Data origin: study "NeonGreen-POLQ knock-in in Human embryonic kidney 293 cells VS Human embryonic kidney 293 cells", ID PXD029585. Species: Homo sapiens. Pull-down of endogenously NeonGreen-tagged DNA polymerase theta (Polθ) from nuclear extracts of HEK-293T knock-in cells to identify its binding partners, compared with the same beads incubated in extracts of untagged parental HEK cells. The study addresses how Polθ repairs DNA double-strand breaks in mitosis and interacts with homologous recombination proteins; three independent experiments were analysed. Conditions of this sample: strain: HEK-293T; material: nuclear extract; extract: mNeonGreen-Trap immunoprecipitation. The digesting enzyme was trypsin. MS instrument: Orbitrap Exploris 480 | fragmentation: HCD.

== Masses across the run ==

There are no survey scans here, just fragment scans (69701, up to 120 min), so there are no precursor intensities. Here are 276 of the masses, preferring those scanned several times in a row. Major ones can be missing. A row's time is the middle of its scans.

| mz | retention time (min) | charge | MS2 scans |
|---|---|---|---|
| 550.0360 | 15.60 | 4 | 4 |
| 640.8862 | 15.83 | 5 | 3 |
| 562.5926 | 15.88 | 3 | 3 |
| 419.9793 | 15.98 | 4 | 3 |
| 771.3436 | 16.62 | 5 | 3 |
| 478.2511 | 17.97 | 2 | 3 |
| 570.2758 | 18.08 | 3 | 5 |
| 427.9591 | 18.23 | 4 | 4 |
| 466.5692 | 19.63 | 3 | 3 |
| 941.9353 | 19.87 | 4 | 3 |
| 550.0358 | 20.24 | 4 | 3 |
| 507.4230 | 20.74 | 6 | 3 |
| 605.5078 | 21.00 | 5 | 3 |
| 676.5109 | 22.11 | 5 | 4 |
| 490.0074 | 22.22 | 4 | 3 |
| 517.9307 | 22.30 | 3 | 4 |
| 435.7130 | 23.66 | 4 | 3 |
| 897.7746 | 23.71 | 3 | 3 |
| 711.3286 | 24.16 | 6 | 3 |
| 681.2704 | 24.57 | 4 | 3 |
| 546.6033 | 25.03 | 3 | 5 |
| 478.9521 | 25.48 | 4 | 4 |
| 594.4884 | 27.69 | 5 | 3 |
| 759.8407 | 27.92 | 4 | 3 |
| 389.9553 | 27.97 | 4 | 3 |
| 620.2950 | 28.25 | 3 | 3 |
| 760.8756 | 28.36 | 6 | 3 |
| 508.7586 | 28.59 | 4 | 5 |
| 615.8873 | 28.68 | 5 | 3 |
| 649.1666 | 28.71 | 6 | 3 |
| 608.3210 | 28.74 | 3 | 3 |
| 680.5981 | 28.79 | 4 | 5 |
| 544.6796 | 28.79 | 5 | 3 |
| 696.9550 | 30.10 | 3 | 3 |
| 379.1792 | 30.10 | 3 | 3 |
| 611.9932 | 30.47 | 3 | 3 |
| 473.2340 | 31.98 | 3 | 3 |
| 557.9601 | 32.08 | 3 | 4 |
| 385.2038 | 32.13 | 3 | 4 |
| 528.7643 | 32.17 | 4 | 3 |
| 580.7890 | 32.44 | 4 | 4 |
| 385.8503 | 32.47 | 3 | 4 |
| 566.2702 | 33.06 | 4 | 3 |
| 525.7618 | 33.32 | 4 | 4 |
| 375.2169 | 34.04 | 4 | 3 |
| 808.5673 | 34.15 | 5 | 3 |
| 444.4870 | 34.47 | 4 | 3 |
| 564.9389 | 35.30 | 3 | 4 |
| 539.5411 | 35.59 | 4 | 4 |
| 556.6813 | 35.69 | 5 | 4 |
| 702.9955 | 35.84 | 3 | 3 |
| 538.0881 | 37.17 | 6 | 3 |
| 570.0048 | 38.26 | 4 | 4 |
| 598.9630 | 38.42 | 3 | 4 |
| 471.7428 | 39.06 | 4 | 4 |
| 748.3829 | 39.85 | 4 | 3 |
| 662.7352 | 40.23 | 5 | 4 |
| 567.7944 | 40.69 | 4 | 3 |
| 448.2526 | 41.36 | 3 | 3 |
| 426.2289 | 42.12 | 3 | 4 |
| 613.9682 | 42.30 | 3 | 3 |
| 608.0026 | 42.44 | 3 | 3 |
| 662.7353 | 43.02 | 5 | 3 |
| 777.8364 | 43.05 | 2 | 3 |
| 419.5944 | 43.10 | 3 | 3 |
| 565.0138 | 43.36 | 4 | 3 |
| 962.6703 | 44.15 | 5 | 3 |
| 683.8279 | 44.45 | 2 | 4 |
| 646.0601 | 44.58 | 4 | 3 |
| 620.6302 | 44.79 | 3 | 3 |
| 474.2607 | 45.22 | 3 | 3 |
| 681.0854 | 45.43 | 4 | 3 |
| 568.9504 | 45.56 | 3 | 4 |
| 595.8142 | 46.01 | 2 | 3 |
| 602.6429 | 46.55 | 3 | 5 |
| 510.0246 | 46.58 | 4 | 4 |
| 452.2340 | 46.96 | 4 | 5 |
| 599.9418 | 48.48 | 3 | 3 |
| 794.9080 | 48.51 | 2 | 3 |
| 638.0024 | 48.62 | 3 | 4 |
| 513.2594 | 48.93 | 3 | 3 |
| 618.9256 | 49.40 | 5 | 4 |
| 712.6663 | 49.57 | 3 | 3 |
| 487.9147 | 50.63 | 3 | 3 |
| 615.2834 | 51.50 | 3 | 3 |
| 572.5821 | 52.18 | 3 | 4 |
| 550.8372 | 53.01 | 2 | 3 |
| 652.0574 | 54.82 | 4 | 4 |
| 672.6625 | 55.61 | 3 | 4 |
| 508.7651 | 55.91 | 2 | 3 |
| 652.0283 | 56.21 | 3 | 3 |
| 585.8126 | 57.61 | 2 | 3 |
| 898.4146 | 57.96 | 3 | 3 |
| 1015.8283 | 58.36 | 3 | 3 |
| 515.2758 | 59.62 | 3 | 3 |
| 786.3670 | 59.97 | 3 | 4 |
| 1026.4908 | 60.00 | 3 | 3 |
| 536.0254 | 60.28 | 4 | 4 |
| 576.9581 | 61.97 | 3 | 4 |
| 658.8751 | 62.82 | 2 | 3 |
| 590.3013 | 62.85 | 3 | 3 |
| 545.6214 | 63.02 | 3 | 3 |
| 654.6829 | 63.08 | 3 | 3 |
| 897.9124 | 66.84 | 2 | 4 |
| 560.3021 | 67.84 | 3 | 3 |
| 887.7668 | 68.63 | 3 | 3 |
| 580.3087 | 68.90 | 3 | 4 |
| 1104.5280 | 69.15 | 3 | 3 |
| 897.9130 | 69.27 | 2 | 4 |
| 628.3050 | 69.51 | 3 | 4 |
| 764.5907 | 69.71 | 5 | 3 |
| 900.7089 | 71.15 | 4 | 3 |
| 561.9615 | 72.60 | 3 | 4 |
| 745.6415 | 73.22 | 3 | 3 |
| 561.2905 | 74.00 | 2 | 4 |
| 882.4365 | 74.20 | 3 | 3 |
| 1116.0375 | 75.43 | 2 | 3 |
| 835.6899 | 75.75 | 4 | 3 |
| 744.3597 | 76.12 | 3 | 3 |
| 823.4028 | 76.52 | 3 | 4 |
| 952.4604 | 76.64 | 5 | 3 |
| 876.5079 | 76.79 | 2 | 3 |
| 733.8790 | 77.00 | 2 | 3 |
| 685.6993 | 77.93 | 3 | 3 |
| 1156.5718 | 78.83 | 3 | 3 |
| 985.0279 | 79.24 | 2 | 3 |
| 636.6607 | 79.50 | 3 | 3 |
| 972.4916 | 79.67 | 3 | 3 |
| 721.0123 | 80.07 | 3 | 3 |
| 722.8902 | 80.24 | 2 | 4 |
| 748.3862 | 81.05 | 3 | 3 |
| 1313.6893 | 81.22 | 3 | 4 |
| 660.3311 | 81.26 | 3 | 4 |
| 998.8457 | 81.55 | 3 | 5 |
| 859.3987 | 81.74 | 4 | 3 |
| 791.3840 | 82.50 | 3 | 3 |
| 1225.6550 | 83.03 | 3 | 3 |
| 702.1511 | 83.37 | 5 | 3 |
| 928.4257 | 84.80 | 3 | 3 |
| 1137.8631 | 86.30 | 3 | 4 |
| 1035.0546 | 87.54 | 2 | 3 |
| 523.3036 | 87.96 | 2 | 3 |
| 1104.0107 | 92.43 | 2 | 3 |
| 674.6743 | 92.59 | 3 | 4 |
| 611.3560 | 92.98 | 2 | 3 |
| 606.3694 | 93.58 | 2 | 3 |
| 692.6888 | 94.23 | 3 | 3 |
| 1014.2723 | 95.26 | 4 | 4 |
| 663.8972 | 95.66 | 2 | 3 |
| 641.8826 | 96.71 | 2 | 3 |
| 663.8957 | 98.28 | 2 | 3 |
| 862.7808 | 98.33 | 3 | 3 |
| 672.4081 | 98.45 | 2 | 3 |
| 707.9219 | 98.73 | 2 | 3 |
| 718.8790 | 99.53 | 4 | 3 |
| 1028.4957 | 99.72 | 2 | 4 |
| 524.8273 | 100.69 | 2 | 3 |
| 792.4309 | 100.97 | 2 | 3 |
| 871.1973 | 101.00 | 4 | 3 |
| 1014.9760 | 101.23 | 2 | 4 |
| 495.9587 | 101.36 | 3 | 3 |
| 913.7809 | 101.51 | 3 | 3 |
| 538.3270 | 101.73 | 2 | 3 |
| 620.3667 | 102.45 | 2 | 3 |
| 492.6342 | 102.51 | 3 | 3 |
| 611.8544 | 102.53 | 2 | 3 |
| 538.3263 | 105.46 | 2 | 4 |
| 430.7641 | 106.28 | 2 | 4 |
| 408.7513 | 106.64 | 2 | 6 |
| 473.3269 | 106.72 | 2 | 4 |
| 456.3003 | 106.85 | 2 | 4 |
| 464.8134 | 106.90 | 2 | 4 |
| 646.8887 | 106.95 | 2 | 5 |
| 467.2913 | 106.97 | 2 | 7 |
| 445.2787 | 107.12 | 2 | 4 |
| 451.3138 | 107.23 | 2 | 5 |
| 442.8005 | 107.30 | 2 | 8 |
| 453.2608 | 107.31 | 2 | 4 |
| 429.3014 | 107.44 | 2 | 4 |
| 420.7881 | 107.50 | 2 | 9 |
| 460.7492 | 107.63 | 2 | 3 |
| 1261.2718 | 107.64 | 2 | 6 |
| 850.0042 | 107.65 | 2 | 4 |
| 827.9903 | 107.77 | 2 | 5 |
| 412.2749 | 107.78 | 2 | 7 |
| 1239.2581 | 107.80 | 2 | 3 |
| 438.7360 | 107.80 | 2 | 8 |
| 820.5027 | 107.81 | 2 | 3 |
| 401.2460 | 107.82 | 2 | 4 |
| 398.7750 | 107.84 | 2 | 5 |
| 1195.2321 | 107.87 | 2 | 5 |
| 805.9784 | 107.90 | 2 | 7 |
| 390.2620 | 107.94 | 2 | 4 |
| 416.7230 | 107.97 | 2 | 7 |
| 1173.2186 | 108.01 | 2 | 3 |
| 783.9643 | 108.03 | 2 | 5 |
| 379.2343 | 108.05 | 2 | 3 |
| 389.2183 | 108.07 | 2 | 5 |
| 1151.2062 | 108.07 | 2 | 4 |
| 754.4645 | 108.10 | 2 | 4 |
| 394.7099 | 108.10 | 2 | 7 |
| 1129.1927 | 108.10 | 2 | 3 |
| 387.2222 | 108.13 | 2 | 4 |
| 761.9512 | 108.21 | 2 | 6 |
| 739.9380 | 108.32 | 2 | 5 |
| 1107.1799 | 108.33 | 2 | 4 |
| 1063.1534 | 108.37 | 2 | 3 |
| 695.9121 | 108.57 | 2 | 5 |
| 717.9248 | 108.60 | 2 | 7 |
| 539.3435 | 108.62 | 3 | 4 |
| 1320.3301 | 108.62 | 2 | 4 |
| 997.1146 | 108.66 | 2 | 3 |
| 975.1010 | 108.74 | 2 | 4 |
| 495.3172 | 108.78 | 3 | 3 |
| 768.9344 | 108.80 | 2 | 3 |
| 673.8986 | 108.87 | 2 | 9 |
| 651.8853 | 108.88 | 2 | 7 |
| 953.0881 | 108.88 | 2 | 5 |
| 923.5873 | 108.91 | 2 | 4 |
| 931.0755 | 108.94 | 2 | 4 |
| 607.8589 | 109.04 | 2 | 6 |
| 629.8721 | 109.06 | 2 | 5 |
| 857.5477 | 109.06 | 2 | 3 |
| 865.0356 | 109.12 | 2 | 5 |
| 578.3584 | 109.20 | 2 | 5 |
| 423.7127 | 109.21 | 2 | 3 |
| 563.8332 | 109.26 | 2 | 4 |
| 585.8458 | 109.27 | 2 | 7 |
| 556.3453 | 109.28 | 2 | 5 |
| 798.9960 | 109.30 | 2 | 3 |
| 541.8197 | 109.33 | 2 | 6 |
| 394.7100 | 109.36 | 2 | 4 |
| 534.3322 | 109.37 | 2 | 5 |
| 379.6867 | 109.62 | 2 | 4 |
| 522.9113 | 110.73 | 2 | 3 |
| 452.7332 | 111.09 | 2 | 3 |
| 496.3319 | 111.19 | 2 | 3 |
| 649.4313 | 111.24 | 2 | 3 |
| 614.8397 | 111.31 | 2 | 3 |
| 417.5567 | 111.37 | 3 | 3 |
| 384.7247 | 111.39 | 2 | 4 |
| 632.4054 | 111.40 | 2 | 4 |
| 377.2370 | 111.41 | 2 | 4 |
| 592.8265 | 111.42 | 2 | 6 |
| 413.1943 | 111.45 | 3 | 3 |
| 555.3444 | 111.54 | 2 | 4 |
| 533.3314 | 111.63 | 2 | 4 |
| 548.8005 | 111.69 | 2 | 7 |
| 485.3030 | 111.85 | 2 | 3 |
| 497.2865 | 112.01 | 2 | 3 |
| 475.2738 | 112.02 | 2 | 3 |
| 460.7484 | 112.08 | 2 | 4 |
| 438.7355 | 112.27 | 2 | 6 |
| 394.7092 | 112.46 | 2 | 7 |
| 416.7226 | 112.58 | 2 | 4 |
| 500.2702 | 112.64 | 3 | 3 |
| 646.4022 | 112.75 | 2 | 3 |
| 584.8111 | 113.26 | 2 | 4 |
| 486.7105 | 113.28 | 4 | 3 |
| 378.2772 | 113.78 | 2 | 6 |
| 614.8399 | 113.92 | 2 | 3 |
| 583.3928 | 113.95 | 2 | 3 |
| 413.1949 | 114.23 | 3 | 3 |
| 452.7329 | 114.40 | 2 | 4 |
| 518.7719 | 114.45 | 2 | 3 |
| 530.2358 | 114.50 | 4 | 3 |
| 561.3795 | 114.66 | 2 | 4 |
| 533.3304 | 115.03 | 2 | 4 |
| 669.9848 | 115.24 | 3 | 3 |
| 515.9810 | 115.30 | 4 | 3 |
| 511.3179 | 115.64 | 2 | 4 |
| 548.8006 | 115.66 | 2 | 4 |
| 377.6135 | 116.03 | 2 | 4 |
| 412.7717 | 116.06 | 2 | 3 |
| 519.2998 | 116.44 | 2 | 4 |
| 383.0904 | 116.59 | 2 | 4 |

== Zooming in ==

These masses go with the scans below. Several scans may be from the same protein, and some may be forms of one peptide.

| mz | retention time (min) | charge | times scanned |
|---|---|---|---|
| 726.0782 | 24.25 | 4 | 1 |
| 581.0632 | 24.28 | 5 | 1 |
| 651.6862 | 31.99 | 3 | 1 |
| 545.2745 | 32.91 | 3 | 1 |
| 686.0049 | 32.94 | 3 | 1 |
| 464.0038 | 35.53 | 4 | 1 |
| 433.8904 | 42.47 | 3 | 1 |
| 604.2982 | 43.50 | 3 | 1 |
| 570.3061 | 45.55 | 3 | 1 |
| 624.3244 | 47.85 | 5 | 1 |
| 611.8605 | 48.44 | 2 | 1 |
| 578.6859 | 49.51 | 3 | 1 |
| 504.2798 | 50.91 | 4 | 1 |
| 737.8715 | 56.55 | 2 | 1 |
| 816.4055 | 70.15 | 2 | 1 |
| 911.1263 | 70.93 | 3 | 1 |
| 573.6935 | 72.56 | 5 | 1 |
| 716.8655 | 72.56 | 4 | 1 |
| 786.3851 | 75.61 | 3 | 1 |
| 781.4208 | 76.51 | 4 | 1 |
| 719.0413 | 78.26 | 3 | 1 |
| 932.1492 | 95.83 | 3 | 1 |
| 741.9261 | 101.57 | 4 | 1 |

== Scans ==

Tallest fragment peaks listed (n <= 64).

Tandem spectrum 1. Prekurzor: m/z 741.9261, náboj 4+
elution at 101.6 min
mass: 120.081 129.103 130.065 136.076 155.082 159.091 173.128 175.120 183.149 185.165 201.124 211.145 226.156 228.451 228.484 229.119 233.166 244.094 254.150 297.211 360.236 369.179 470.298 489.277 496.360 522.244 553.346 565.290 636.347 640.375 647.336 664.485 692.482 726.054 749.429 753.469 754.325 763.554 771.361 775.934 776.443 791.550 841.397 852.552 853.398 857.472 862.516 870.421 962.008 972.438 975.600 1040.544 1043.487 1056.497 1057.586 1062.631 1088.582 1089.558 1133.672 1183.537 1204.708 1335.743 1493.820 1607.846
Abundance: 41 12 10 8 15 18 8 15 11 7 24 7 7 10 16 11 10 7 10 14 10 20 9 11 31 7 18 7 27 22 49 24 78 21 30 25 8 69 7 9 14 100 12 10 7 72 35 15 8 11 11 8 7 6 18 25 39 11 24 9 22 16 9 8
What it could be:
1. KIEVPAQLKELVSDLSSQFVISPPALR	0.90
Protein: Protein ELYS (AHCTF1, Q8WYP5)
Labelled peaks: 175.120 y1 | 553.346 y5 | 640.375 y6 | 753.469 y7 | 776.443 y21(3+) | 470.298 b4 | 775.934 b14(2+) | 749.429 b7-NH3 | 862.516 b8-NH3 | 120.081 immonium F
Probable second peptide in the scan: DLENEGLVWISLPLPSTSQK (3+), giving 229.119 b2 | 647.336 y6 | 857.472 y8 | 870.421 b8 | 1056.497 b9 | 1057.586 y10

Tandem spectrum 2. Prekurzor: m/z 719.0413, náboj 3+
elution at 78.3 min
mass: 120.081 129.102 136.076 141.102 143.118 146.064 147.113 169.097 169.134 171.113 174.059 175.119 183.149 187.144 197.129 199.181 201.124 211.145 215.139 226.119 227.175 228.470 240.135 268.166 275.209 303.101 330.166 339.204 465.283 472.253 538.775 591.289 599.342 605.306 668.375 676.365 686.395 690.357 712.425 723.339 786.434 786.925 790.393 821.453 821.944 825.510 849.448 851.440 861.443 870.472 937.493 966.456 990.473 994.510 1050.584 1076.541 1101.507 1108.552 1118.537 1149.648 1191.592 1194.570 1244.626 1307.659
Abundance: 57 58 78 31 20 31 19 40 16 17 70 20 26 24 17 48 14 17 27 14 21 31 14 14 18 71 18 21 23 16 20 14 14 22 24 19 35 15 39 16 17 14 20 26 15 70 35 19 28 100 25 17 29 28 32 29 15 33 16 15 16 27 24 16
What it could be:
1. (+42.01)-MELPAVGEHVFAVESIEKK	0.99
Protein: E3 SUMO-protein ligase CBX4 (CBX4, O00257)
Labelled peaks: 147.113 y1 | 275.209 y2 | 1050.584 y9 | 1149.648 y10 | 821.944 y15(2+) | 870.472 y16(2+) | 174.059 b1 | 303.101 b2 | 129.102 y1-H2O | 146.064 a1 | 268.166 internal-PAV | 330.166 internal-ESI | 591.289 internal-PAVGEH | 120.081 immonium F
Probable second peptide in the scan: KLELDILPLQEANAELSEK (3+), giving 599.342 b5 | 712.425 b6 | 790.393 y7 | 825.510 b7 | 990.473 y9 | 1118.537 y10

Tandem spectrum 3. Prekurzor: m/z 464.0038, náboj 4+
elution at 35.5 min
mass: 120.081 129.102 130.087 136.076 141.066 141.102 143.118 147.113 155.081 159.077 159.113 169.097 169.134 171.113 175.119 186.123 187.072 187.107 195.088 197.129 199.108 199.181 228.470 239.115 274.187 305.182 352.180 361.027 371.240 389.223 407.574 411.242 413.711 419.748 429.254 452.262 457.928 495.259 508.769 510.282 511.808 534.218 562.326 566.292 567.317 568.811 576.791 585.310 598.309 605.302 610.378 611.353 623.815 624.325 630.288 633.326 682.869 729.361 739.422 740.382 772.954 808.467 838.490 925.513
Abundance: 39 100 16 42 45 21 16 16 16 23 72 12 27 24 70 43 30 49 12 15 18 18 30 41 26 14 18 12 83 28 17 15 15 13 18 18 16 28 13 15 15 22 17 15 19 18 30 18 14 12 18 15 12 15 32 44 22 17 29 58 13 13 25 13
What it could be:
1. M(+15.99)KEEVPTALVEAHVRK	0.90
Protein: SWI/SNF complex subunit SMARCC2 (SMARCC2, Q8TAQ2)
Labelled peaks: 147.113 y1 | 610.378 y5 | 739.422 y6 | 838.490 y7 | 419.748 y7(2+) | 511.808 y9(2+) | 562.326 y10(2+) | 407.574 y11(3+) | 534.218 b4 | 129.102 y1-H2O | 130.087 y1-NH3

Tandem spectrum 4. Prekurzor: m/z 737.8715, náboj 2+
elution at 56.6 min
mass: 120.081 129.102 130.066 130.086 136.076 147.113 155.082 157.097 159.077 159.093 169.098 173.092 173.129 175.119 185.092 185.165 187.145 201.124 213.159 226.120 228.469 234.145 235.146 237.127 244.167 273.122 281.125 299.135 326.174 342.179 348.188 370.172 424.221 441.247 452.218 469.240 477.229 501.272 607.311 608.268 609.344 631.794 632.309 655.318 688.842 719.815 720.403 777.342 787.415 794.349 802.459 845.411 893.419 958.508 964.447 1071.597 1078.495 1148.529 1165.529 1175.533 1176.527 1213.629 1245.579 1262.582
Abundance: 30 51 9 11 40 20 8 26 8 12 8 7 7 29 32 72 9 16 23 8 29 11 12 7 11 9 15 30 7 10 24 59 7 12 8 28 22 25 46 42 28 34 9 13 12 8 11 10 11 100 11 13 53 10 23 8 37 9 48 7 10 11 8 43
What it could be:
1. VLPSNAVWMENSK	0.99
Protein: Acyl-coenzyme A thioesterase 9, mitochondrial (ACOT9, Q9Y305)
Labelled peaks: 147.113 y1 | 234.145 y2 | 348.188 y3 | 477.229 y4 | 608.268 y5 | 794.349 y6 | 893.419 y7 | 964.447 y8 | 1078.495 y9 | 1165.529 y10 | 1262.582 y11 | 631.794 y11(2+) | 213.159 b2 | 129.102 y1-H2O | 130.086 y1-NH3 | 185.165 a2 | 157.097 internal-PS-CO | 185.092 internal-PS | 281.125 internal-PSN-H2O | 299.135 internal-PSN | 370.172 internal-PSNA | 469.240 internal-PSNAV | 655.318 internal-PSNAVW | 159.093 immonium W

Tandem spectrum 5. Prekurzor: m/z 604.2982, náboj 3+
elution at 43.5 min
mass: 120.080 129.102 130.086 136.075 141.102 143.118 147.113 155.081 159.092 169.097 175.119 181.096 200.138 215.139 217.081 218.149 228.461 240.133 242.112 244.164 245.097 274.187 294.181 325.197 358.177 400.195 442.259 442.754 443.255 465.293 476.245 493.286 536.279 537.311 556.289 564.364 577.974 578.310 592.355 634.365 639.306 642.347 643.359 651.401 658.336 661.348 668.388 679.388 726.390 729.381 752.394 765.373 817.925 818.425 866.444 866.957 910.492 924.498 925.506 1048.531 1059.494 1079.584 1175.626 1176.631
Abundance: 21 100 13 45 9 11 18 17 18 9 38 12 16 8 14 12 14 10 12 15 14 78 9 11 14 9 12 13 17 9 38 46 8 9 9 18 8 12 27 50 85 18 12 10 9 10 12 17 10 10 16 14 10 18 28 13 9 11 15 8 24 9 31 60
What it could be:
1. AKEISEASENIYSDVR	0.99
Protein: Protein ELYS (AHCTF1, Q8WYP5)
Labelled peaks: 175.119 y1 | 274.187 y2 | 476.245 y4 | 639.306 y5 | 752.394 y6 | 866.444 y7 | 200.138 b2 | 442.259 b4 | 658.336 b6 | 729.381 b7 | 1059.494 b10 | 400.195 b8-NH3(2+) | 136.075 immonium Y
Probable second peptide in the scan: RPAPAVSPGSWKPGPPGSPRPWK (4+), giving 147.113 y1 | 325.197 b3 | 493.286 b5 | 592.355 b6 | 679.388 b7 | 924.498 y8 | 1175.626 y11

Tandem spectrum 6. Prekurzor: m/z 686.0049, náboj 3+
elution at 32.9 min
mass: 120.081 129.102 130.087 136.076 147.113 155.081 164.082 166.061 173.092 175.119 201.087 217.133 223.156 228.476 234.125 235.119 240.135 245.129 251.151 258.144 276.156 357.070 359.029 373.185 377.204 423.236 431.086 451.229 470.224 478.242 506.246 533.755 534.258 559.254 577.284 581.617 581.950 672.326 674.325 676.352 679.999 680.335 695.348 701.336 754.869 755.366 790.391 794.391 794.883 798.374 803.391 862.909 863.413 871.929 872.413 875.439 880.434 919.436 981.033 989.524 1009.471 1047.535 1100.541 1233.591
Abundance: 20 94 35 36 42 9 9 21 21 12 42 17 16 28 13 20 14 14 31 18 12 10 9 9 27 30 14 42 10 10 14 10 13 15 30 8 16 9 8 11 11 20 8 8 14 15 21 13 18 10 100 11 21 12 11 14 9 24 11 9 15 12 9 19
What it could be:
1. AEIHPFQGEKENVAETEK	0.99
Protein: Protein MGARP (MGARP, Q8TDB4)
Labelled peaks: 147.113 y1 | 276.156 y2 | 377.204 y3 | 506.246 y4 | 577.284 y5 | 676.352 y6 | 790.391 y7 | 919.436 y8 | 1047.535 y9 | 1233.591 y11 | 754.869 y13(2+) | 803.391 y14(2+) | 871.929 y15(2+) | 581.617 y15(3+) | 201.087 b2 | 451.229 b4 | 695.348 b6 | 880.434 b8 | 1009.471 b9 | 129.102 y1-H2O | 130.087 y1-NH3 | 258.144 y2-H2O | 672.326 y12-H2O(2+) | 794.391 y14-H2O(2+) | 794.883 y14-NH3(2+) | 862.909 y15-H2O(2+) | 863.413 b8-NH3 | 173.092 a2 | 423.236 a4 | 679.999 p-H2O(3+) | 680.335 p-NH3(3+) | 217.133 internal-PF-CO | 223.156 internal-IH-CO | 235.119 internal-HP | 245.129 internal-PF | 251.151 internal-IH | 373.185 internal-PFQ | 559.254 internal-PFQGE | 120.081 immonium F | 581.950 y15(3+)+i | 755.366 y13(2+)+i

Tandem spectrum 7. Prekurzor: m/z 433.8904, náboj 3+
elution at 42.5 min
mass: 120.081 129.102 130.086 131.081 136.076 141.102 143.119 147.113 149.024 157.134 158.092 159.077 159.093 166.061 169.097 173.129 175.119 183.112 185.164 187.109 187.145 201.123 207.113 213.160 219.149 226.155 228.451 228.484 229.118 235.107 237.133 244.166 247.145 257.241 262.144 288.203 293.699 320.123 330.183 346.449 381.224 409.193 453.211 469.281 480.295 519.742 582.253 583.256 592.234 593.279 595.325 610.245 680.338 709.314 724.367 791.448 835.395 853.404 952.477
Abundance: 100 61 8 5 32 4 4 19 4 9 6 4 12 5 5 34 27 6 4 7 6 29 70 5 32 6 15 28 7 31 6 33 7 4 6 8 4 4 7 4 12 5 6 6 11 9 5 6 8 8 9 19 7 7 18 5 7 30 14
What it could be:
1. ISFVEEDVHPK	0.99
Protein: Protein ELYS (AHCTF1, Q8WYP5)
Labelled peaks: 147.113 y1 | 244.166 y2 | 381.224 y3 | 480.295 y4 | 595.325 y5 | 724.367 y6 | 853.404 y7 | 952.477 y8 | 201.123 b2 | 129.102 y1-H2O | 130.086 y1-NH3 | 226.155 y2-H2O | 835.395 y7-H2O | 183.112 b2-H2O | 330.183 b3-H2O | 519.742 b9-H2O(2+) | 173.129 a2 | 207.113 internal-SF-CO | 219.149 internal-FV-CO | 229.118 internal-VE | 235.107 internal-SF | 237.133 internal-VH | 247.145 internal-FV | 120.081 immonium F

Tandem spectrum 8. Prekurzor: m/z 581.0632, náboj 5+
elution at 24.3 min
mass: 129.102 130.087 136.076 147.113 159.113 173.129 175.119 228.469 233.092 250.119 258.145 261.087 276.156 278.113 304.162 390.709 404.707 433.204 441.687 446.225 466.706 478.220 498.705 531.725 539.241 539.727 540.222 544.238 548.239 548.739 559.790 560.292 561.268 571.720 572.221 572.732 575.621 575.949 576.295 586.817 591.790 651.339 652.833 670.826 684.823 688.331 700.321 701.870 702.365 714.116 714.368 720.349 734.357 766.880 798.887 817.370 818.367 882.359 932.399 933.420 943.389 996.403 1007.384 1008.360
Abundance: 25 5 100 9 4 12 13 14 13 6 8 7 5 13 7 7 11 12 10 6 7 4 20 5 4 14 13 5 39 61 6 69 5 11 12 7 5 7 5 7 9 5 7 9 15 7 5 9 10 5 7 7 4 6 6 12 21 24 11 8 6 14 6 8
What it could be:
1. SLHSVSEERTDEMTHKETNEQEER	0.60
Protein: Protein ELYS (AHCTF1, Q8WYP5), if the peptide is right
Labelled peaks: 175.119 y1 | 304.162 y2 | 433.204 y3 | 561.268 y4 | 544.238 y4-NH3 | 173.129 a2

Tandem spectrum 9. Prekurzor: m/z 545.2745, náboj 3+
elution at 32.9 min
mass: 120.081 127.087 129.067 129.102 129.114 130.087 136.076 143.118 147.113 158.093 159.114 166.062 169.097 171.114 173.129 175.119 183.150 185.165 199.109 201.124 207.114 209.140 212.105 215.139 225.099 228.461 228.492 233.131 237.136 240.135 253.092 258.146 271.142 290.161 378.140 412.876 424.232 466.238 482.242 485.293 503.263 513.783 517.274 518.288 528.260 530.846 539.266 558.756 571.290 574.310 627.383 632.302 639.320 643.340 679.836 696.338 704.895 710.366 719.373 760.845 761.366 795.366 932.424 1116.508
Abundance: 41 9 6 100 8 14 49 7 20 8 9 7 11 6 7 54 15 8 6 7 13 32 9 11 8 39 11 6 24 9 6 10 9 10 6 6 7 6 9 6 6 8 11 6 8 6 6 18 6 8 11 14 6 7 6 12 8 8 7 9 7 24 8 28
What it could be:
1. HVAPIPSHYDVQDR	0.99
Protein: Motile sperm domain-containing protein 3 (MOSPD3, O75425)
Labelled peaks: 175.119 y1 | 517.274 y4 | 632.302 y5 | 795.366 y6 | 932.424 y7 | 1116.508 y9 | 558.756 y9(2+) | 237.136 b2 | 158.093 y1-NH3 | 290.161 b3-H2O | 209.140 a2 | 539.266 p-H2O(3+) | 129.114 immonium R | 136.076 immonium Y

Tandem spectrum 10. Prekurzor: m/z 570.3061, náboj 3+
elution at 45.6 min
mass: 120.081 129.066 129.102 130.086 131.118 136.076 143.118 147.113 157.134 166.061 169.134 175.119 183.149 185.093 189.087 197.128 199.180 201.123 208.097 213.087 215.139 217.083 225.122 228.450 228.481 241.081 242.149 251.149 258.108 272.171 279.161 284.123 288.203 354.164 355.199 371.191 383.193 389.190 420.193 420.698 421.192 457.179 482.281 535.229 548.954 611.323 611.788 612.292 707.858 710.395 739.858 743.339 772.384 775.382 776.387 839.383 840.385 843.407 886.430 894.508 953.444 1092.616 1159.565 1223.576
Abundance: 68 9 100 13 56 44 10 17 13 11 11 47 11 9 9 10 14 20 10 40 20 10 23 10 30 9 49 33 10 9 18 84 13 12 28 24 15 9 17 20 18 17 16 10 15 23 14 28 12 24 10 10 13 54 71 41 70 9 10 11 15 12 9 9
What it could be:
1. MKEEVPTALVEAHVR	0.90
Protein: SWI/SNF complex subunit SMARCC2 (SMARCC2, Q8TAQ2)
Labelled peaks: 175.119 y1 | 482.281 y4 | 611.323 y5 | 710.395 y6 | 894.508 y8 | 1092.616 y10 | 389.190 b3 | 886.430 b8

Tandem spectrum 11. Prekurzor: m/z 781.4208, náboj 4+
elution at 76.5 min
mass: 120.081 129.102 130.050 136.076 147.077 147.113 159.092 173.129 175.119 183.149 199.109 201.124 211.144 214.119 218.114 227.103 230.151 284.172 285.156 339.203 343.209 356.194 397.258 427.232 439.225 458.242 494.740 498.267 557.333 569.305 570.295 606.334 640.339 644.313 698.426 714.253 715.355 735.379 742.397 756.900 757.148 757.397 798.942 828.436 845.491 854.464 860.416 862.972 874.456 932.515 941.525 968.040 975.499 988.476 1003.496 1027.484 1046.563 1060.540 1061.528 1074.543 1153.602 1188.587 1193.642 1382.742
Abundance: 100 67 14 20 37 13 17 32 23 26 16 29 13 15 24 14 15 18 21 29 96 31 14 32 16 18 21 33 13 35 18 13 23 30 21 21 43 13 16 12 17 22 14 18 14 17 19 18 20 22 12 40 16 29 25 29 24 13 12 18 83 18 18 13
What it could be:
1. LSPTKEAFGEQPLQLTTKPDLLAWDPAR	0.99
Protein: E3 SUMO-protein ligase CBX4 (CBX4, O00257)
Labelled peaks: 175.119 y1 | 343.209 y3 | 458.242 y4 | 644.313 y5 | 715.355 y6 | 828.436 y7 | 941.525 y8 | 1153.602 y10 | 1382.742 y12 | 742.397 y13(2+) | 798.942 y14(2+) | 862.972 y15(2+) | 968.040 y17(2+) | 201.124 b2 | 874.456 b8 | 1060.540 b10 | 1188.587 b11 | 854.464 y15-NH3(2+) | 173.129 a2 | 183.149 internal-PL-CO | 199.109 internal-PT | 211.144 internal-PL | 230.151 internal-TK | 339.203 internal-QPL | 120.081 immonium F | 159.092 immonium W

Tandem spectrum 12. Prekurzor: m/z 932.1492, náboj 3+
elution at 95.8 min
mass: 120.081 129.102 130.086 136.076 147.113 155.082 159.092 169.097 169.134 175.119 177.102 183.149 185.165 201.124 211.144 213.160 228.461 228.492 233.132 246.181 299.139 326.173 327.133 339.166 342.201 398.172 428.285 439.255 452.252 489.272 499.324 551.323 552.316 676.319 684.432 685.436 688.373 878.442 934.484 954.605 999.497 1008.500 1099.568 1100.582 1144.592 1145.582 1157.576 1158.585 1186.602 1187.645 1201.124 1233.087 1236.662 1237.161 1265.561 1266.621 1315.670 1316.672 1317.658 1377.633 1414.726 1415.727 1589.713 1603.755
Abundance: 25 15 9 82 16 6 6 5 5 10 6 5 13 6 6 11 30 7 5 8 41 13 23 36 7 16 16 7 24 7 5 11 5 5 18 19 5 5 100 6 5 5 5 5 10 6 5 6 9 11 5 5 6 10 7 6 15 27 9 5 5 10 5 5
What it could be: no reliable match

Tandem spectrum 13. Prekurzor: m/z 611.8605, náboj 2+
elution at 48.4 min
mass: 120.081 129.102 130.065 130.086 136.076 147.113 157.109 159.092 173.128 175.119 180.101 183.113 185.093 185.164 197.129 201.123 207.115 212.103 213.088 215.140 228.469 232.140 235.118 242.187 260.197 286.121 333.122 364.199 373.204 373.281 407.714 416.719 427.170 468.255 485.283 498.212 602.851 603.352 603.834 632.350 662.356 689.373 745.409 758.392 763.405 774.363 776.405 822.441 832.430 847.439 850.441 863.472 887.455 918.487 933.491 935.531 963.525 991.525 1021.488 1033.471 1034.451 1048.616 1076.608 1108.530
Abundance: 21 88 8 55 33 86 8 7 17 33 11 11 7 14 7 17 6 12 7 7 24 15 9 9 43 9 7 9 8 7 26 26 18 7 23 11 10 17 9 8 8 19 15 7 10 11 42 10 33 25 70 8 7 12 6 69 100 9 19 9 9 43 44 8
What it could be:
1. RIAFSSTSLLK	0.99
Protein: Acyl-coenzyme A thioesterase 9, mitochondrial (ACOT9, Q9Y305)
Labelled peaks: 147.113 y1 | 260.197 y2 | 373.281 y3 | 662.356 b6 | 763.405 b7 | 850.441 b8 | 963.525 b9 | 1076.608 b10 | 129.102 y1-H2O | 130.086 y1-NH3 | 242.187 y2-H2O | 373.204 b7-H2O(2+) | 832.430 b8-H2O | 416.719 b8-H2O(2+) | 822.441 a8 | 935.531 a9 | 1048.616 a10 | 602.851 p-H2O(2+) | 603.352 p-NH3(2+) | 173.128 internal-SL-CO | 183.113 internal-SL-H2O | 201.123 internal-SL | 120.081 immonium F

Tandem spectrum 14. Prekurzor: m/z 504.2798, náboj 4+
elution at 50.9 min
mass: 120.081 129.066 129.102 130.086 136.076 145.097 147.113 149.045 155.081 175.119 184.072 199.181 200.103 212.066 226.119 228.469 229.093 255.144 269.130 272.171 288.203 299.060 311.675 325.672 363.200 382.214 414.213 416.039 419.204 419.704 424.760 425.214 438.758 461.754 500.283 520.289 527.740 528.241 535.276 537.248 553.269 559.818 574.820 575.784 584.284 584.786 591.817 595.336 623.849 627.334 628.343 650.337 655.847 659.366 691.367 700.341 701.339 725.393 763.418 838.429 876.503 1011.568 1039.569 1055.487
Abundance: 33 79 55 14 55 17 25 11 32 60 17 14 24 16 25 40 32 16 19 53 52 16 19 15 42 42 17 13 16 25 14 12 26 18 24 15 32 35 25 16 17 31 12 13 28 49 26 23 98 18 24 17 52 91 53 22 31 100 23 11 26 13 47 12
What it could be:
1. ARDHGLLIYHIPQVEPR	0.99
Protein: Small ribosomal subunit protein mS40 (MRPS18B, Q9Y676)
Labelled peaks: 175.119 y1 | 272.171 y2 | 500.283 y4 | 628.343 y5 | 725.393 y6 | 363.200 y6(2+) | 537.248 b5 | 269.130 b5(2+) | 650.337 b6 | 325.672 b6(2+) | 763.418 b7 | 382.214 b7(2+) | 255.144 b7(3+) | 876.503 b8 | 438.758 b8(2+) | 1039.569 b9 | 520.289 b9(2+) | 1011.568 a9 | 414.213 internal-IYH | 136.076 immonium Y

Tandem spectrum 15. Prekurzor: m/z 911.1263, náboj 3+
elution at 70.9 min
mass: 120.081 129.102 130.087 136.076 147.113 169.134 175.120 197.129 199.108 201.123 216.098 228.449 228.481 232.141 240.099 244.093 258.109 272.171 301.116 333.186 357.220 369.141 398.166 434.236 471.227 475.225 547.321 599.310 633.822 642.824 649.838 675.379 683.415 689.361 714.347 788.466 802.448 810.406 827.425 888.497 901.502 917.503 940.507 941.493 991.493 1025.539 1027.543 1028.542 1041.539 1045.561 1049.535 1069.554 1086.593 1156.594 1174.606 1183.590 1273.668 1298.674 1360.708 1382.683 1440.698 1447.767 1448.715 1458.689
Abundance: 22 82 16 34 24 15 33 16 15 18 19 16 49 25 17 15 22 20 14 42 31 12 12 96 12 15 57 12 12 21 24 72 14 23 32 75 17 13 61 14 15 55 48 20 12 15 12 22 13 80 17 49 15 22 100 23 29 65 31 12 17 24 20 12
What it could be:
1. KEVNQDILENTSSVEQELQITTGR	0.99
Protein: Protein ELYS (AHCTF1, Q8WYP5)
Labelled peaks: 175.120 y1 | 232.141 y2 | 333.186 y3 | 434.236 y4 | 547.321 y5 | 675.379 y6 | 788.466 y7 | 917.503 y8 | 1045.561 y9 | 1174.606 y10 | 1273.668 y11 | 1360.708 y12 | 357.220 b3 | 599.310 b5 | 714.347 b6 | 827.425 b7 | 940.507 b8 | 1069.554 b9 | 1183.590 b10 | 642.824 b11(2+) | 1458.689 b13 | 1027.543 y9-H2O | 1028.542 y9-NH3 | 1156.594 y10-H2O | 810.406 b7-NH3 | 633.822 b11-H2O(2+) | 1440.698 b13-H2O | 216.098 internal-NT | 240.099 internal-EQ-H2O | 244.093 internal-QD | 258.109 internal-EQ

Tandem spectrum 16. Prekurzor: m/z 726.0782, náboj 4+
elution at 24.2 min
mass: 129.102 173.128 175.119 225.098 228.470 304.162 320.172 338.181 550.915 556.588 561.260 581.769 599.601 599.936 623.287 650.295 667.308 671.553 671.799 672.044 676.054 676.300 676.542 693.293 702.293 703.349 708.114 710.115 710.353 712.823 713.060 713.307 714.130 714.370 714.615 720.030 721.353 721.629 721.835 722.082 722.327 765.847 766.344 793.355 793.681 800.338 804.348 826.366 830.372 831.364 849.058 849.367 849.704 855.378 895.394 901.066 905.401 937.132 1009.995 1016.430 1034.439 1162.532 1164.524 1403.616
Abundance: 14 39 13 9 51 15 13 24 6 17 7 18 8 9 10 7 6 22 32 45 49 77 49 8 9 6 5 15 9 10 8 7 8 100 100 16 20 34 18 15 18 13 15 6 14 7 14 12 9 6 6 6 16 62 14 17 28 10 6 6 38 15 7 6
What it could be:
1. SLHSVSEERTDEMTHKETNEQEER	0.99
Protein: Protein ELYS (AHCTF1, Q8WYP5)
Labelled peaks: 175.119 y1 | 304.162 y2 | 561.260 y4 | 804.348 y6 | 905.401 y7 | 1034.439 y8 | 1162.532 y9 | 581.769 y9(2+) | 650.295 y10(2+) | 766.344 y12(2+) | 793.355 y19(3+) | 826.366 y20(3+) | 855.378 y21(3+) | 901.066 y22(3+) | 338.181 b3 | 623.287 b16(3+) | 1016.430 y8-H2O | 320.172 b3-H2O | 173.128 a2

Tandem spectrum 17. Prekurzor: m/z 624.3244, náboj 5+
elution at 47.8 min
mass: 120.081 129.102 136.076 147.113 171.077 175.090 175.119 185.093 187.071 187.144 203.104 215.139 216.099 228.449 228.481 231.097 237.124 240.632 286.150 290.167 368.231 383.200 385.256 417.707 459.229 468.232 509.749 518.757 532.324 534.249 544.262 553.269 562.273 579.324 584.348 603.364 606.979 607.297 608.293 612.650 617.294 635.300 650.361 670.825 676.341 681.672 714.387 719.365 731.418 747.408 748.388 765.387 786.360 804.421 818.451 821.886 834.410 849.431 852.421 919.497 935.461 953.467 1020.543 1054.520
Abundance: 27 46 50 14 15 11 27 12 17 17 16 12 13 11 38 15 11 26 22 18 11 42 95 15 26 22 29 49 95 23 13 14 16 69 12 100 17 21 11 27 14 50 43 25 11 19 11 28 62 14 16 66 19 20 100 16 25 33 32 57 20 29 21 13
What it could be:
1. MAFKEPKPMSKEPKPDSNLLTITSGQDK	0.90
Protein: Protein AF-9 (MLLT3, P42568)
Labelled peaks: 147.113 y1 | 534.249 y5 | 635.300 y6 | 748.388 y7 | 849.431 y8 | 607.297 b5 | 383.200 b10(3+) | 681.672 b18(3+) | 719.365 b19(3+) | 129.102 y1-H2O | 617.294 y6-H2O | 1020.543 y19-H2O(2+) | 175.090 a2 | 120.081 immonium F

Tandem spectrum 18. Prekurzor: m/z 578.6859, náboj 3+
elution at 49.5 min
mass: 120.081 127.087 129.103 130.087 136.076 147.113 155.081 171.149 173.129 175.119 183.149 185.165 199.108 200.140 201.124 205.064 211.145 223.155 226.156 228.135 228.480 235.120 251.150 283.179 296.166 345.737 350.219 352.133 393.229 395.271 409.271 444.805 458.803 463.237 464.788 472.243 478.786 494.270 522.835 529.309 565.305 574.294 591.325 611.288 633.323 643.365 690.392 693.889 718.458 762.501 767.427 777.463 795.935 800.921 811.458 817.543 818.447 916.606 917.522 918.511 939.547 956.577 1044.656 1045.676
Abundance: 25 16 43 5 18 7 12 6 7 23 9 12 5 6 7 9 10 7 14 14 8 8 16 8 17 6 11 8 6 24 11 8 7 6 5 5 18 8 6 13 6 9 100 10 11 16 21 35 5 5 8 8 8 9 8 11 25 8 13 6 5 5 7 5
What it could be:
1. GPKPKPLVVQVPTFAR	0.99
Protein: E3 SUMO-protein ligase CBX4 (CBX4, O00257)
Labelled peaks: 175.119 y1 | 393.229 y3 | 494.270 y4 | 591.325 y5 | 296.166 y5(2+) | 690.392 y6 | 818.447 y7 | 917.522 y8 | 155.081 b2 | 283.179 b3 | 718.458 b7 | 817.543 b8 | 409.271 b8(2+) | 916.606 b9 | 458.803 b9(2+) | 1044.656 b10 | 522.835 b10(2+) | 574.294 y5-NH3 | 127.087 a2 | 183.149 internal-PL-CO | 199.108 internal-PT | 200.140 internal-VQ-CO | 211.145 internal-PL | 226.156 internal-PK | 228.135 internal-VQ | 120.081 immonium F

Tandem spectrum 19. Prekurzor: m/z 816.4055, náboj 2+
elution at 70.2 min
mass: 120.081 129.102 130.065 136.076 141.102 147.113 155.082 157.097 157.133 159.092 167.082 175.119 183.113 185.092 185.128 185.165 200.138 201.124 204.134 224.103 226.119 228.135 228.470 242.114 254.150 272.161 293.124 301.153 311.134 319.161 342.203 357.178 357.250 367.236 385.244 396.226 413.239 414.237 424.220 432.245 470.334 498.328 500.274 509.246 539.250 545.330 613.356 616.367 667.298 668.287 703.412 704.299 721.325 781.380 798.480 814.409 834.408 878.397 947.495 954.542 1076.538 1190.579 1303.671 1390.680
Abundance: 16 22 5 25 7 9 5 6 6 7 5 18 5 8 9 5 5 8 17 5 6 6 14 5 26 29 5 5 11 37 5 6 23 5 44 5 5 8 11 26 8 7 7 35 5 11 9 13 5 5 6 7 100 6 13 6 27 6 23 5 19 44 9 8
What it could be:
1. SGPSLNELIPDGYNR	0.99
Protein: Protein ELYS (AHCTF1, Q8WYP5)
Labelled peaks: 175.119 y1 | 509.246 y4 | 721.325 y6 | 834.408 y7 | 947.495 y8 | 1076.538 y9 | 1190.579 y10 | 1303.671 y11 | 1390.680 y12 | 242.114 b3 | 704.299 y6-NH3 | 224.103 b3-H2O | 311.134 b4-H2O | 424.220 b5-H2O | 539.250 b6-NH3 | 667.298 b7-H2O | 668.287 b7-NH3 | 781.380 b8-NH3 | 155.082 internal-GP | 157.097 internal-PS-CO | 167.082 internal-PS-H2O | 183.113 internal-SL-H2O | 185.092 internal-PS | 200.138 internal-LN-CO | 201.124 internal-SL | 228.135 internal-LN | 357.178 internal-LNE | 136.076 immonium Y

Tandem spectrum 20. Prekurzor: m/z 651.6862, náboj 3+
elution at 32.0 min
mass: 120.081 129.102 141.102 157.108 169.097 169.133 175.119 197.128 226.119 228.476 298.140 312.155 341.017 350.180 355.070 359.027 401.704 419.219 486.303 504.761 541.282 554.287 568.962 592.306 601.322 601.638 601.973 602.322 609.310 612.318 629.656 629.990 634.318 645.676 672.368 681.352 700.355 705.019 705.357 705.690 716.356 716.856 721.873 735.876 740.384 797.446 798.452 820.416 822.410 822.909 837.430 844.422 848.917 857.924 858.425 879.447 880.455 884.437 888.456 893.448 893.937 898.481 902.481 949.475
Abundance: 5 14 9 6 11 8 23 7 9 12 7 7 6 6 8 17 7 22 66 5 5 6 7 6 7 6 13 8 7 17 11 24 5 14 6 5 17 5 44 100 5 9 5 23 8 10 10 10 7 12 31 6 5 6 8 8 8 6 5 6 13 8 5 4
What it could be:
1. RHVTDLTGQVVQEGTRR isolated at M+1	0.65
Protein: Zinc finger and BTB domain-containing protein 8A (ZBTB8A, Q96BR9), if the peptide is right
Labelled peaks: 175.119 y1 | 672.368 y12(2+) | 898.481 y16(2+) | 609.310 b5 | 880.455 b8 | 504.761 b9(2+) | 157.108 y1-H2O | 705.357 b6-NH3 | 645.676 p-NH3(3+)

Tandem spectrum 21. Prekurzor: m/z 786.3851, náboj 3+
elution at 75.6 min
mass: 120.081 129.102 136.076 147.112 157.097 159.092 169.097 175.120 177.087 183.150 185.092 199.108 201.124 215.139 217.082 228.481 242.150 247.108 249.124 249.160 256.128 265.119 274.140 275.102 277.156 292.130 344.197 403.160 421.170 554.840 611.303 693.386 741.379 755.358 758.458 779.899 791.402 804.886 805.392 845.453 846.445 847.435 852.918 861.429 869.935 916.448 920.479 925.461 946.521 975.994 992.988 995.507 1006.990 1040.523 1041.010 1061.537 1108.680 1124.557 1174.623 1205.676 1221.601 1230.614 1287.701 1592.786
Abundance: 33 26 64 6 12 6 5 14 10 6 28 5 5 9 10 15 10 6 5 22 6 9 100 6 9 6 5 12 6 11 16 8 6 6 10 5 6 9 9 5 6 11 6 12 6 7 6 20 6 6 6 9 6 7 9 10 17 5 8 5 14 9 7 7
What it could be:
1. EYQAKENDFDRLVLQYAPSA	0.90
Protein: Coatomer subunit epsilon (COPE, O14579)
Labelled peaks: 177.087 y2 | 274.140 y3 | 421.170 b3 | 755.358 b12(2+) | 804.886 b13(2+) | 861.429 b14(2+) | 925.461 b15(2+) | 1006.990 b16(2+) | 256.128 y3-H2O | 275.102 b2-H2O | 403.160 b3-H2O | 852.918 b14-NH3(2+) | 916.448 b15-H2O(2+) | 265.119 a2 | 157.097 internal-PS-CO | 169.097 internal-AP | 185.092 internal-PS | 242.150 internal-LQ | 292.130 internal-YQ | 120.081 immonium F | 136.076 immonium Y | 805.392 b13(2+)+i

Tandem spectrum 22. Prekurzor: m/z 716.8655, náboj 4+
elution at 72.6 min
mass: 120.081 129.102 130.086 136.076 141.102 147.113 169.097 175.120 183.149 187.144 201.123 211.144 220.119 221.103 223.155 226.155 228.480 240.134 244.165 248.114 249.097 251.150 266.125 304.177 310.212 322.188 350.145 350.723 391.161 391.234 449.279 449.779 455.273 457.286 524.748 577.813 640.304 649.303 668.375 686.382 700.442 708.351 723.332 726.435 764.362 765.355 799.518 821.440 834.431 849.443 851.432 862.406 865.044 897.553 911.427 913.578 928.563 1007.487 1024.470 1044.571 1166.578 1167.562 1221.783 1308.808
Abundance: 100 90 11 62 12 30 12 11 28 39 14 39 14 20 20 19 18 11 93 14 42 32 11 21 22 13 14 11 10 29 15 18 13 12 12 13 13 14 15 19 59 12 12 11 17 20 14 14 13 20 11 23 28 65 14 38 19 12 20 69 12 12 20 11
What it could be:
1. QHTTTNVFHFTFMSEKEVPLVFPK	0.90
Protein: Acyl-coenzyme A thioesterase 9, mitochondrial (ACOT9, Q9Y305)
Labelled peaks: 147.113 y1 | 244.165 y2 | 391.234 y3 | 700.442 y6 | 350.723 y6(2+) | 266.125 b2 | 129.102 y1-H2O | 130.086 y1-NH3 | 226.155 y2-H2O | 248.114 b2-H2O | 249.097 b2-NH3 | 350.145 b3-NH3 | 764.362 b7-H2O | 765.355 b7-NH3 | 524.748 b9-H2O(2+) | 649.303 b11-NH3(2+) | 1024.470 b17-H2O(2+) | 310.212 internal-VPL | 120.081 immonium F
Probable second peptide in the scan: VRTDITYPAGFM(+15.99)DVISIDKTGENFR (4+), giving 175.120 y1 | 322.188 y2 | 686.382 b6 | 849.443 b7 | 851.432 y7 | 1166.578 y10

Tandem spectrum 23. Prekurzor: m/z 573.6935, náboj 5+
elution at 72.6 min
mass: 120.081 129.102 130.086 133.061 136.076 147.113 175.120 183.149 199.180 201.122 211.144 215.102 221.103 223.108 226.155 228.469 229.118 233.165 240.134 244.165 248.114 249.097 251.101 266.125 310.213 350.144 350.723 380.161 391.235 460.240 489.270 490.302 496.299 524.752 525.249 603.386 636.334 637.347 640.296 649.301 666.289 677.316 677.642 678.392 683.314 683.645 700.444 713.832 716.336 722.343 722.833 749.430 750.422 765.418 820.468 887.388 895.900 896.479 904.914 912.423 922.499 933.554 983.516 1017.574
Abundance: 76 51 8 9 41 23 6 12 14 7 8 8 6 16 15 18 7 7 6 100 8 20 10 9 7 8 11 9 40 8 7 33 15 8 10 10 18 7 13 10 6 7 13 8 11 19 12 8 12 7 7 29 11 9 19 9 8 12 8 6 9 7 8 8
The same neutral mass as scan 22, at another charge and at about the same time. Shared peaks include scan 22's b2, y1, y2, y3, y6 and y6(2+).
What it could be:
1. QHTTTNVFHFTFMSEKEVPLVFPK	0.90
Protein: Acyl-coenzyme A thioesterase 9, mitochondrial (ACOT9, Q9Y305)
Labelled peaks: 147.113 y1 | 244.165 y2 | 391.235 y3 | 490.302 y4 | 603.386 y5 | 700.444 y6 | 350.723 y6(2+) | 266.125 b2 | 683.314 b6 | 904.914 b15(2+) | 722.343 b18(3+) | 129.102 y1-H2O | 130.086 y1-NH3 | 226.155 y2-H2O | 248.114 b2-H2O | 249.097 b2-NH3 | 350.144 b3-NH3 | 666.289 b6-NH3 | 912.423 b8-NH3 | 524.752 b9-H2O(2+) | 525.249 b9-NH3(2+) | 649.301 b11-NH3(2+) | 722.833 b12-NH3(2+) | 895.900 b15-H2O(2+) | 183.149 internal-PL-CO | 201.122 internal-EV-CO | 211.144 internal-PL | 229.118 internal-EV | 310.213 internal-VPL | 380.161 internal-TFM | 120.081 immonium F

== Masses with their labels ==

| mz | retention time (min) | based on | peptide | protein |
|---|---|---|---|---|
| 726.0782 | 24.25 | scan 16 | SLHSVSEERTDEMTHKETNEQEER | AHCTF1 |
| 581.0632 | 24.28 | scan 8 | SLHSVSEERTDEMTHKETNEQEER (uncertain) | AHCTF1, if the peptide is right |
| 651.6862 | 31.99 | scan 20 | RHVTDLTGQVVQEGTRR isolated at M+1 (uncertain) | ZBTB8A, if the peptide is right |
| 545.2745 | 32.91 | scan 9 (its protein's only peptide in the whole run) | HVAPIPSHYDVQDR | MOSPD3 (rests on one peptide) |
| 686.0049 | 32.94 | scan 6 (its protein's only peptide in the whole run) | AEIHPFQGEKENVAETEK | MGARP (rests on one peptide) |
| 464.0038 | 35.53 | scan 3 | M(+15.99)KEEVPTALVEAHVRK | SMARCC2 |
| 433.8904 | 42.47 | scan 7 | ISFVEEDVHPK | AHCTF1 |
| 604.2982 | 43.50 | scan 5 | AKEISEASENIYSDVR | AHCTF1 |
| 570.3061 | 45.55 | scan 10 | MKEEVPTALVEAHVR | SMARCC2 |
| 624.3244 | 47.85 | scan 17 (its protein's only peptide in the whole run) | MAFKEPKPMSKEPKPDSNLLTITSGQDK | MLLT3 (rests on one peptide) |
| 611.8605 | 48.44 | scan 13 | RIAFSSTSLLK | ACOT9 |
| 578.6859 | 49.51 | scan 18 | GPKPKPLVVQVPTFAR | CBX4 |
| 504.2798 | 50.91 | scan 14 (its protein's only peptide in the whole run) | ARDHGLLIYHIPQVEPR | MRPS18B (rests on one peptide) |
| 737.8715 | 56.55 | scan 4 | VLPSNAVWMENSK | ACOT9 |
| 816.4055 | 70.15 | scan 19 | SGPSLNELIPDGYNR | AHCTF1 |
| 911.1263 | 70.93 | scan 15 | KEVNQDILENTSSVEQELQITTGR | AHCTF1 |
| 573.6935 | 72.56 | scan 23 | QHTTTNVFHFTFMSEKEVPLVFPK | ACOT9 |
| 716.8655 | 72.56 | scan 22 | QHTTTNVFHFTFMSEKEVPLVFPK | ACOT9 |
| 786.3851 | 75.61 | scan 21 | EYQAKENDFDRLVLQYAPSA | COPE |
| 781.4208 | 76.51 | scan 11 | LSPTKEAFGEQPLQLTTKPDLLAWDPAR | CBX4 |
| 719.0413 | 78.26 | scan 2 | (+42.01)-MELPAVGEHVFAVESIEKK | CBX4 |
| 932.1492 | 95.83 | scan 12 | not assigned | - |
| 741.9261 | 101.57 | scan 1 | KIEVPAQLKELVSDLSSQFVISPPALR | AHCTF1 |

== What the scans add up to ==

- Scans 1, 5, 7, 15, 16 and 19: 6 peptides of Protein ELYS (AHCTF1, Q8WYP5). These scans cover residues 506-520, 1231-1241, 1779-1794, 1816-1839, 2060-2083 and 2133-2159 of its 2266 residues. Scan 8 may belong here too.
- Scans 2, 11 and 18: 3 peptides of E3 SUMO-protein ligase CBX4 (CBX4, O00257). These scans cover residues 1-19, 73-88 and 348-375 of its 560 residues.
- Scans 3 and 10: 2 peptides of SWI/SNF complex subunit SMARCC2 (SMARCC2, Q8TAQ2). These scans cover residues 703-718 of its 1214 residues.
- Scans 4, 13, 22 and 23: 3 peptides of Acyl-coenzyme A thioesterase 9, mitochondrial (ACOT9, Q9Y305). These scans cover residues 240-250, 280-292 and 384-407 of its 439 residues.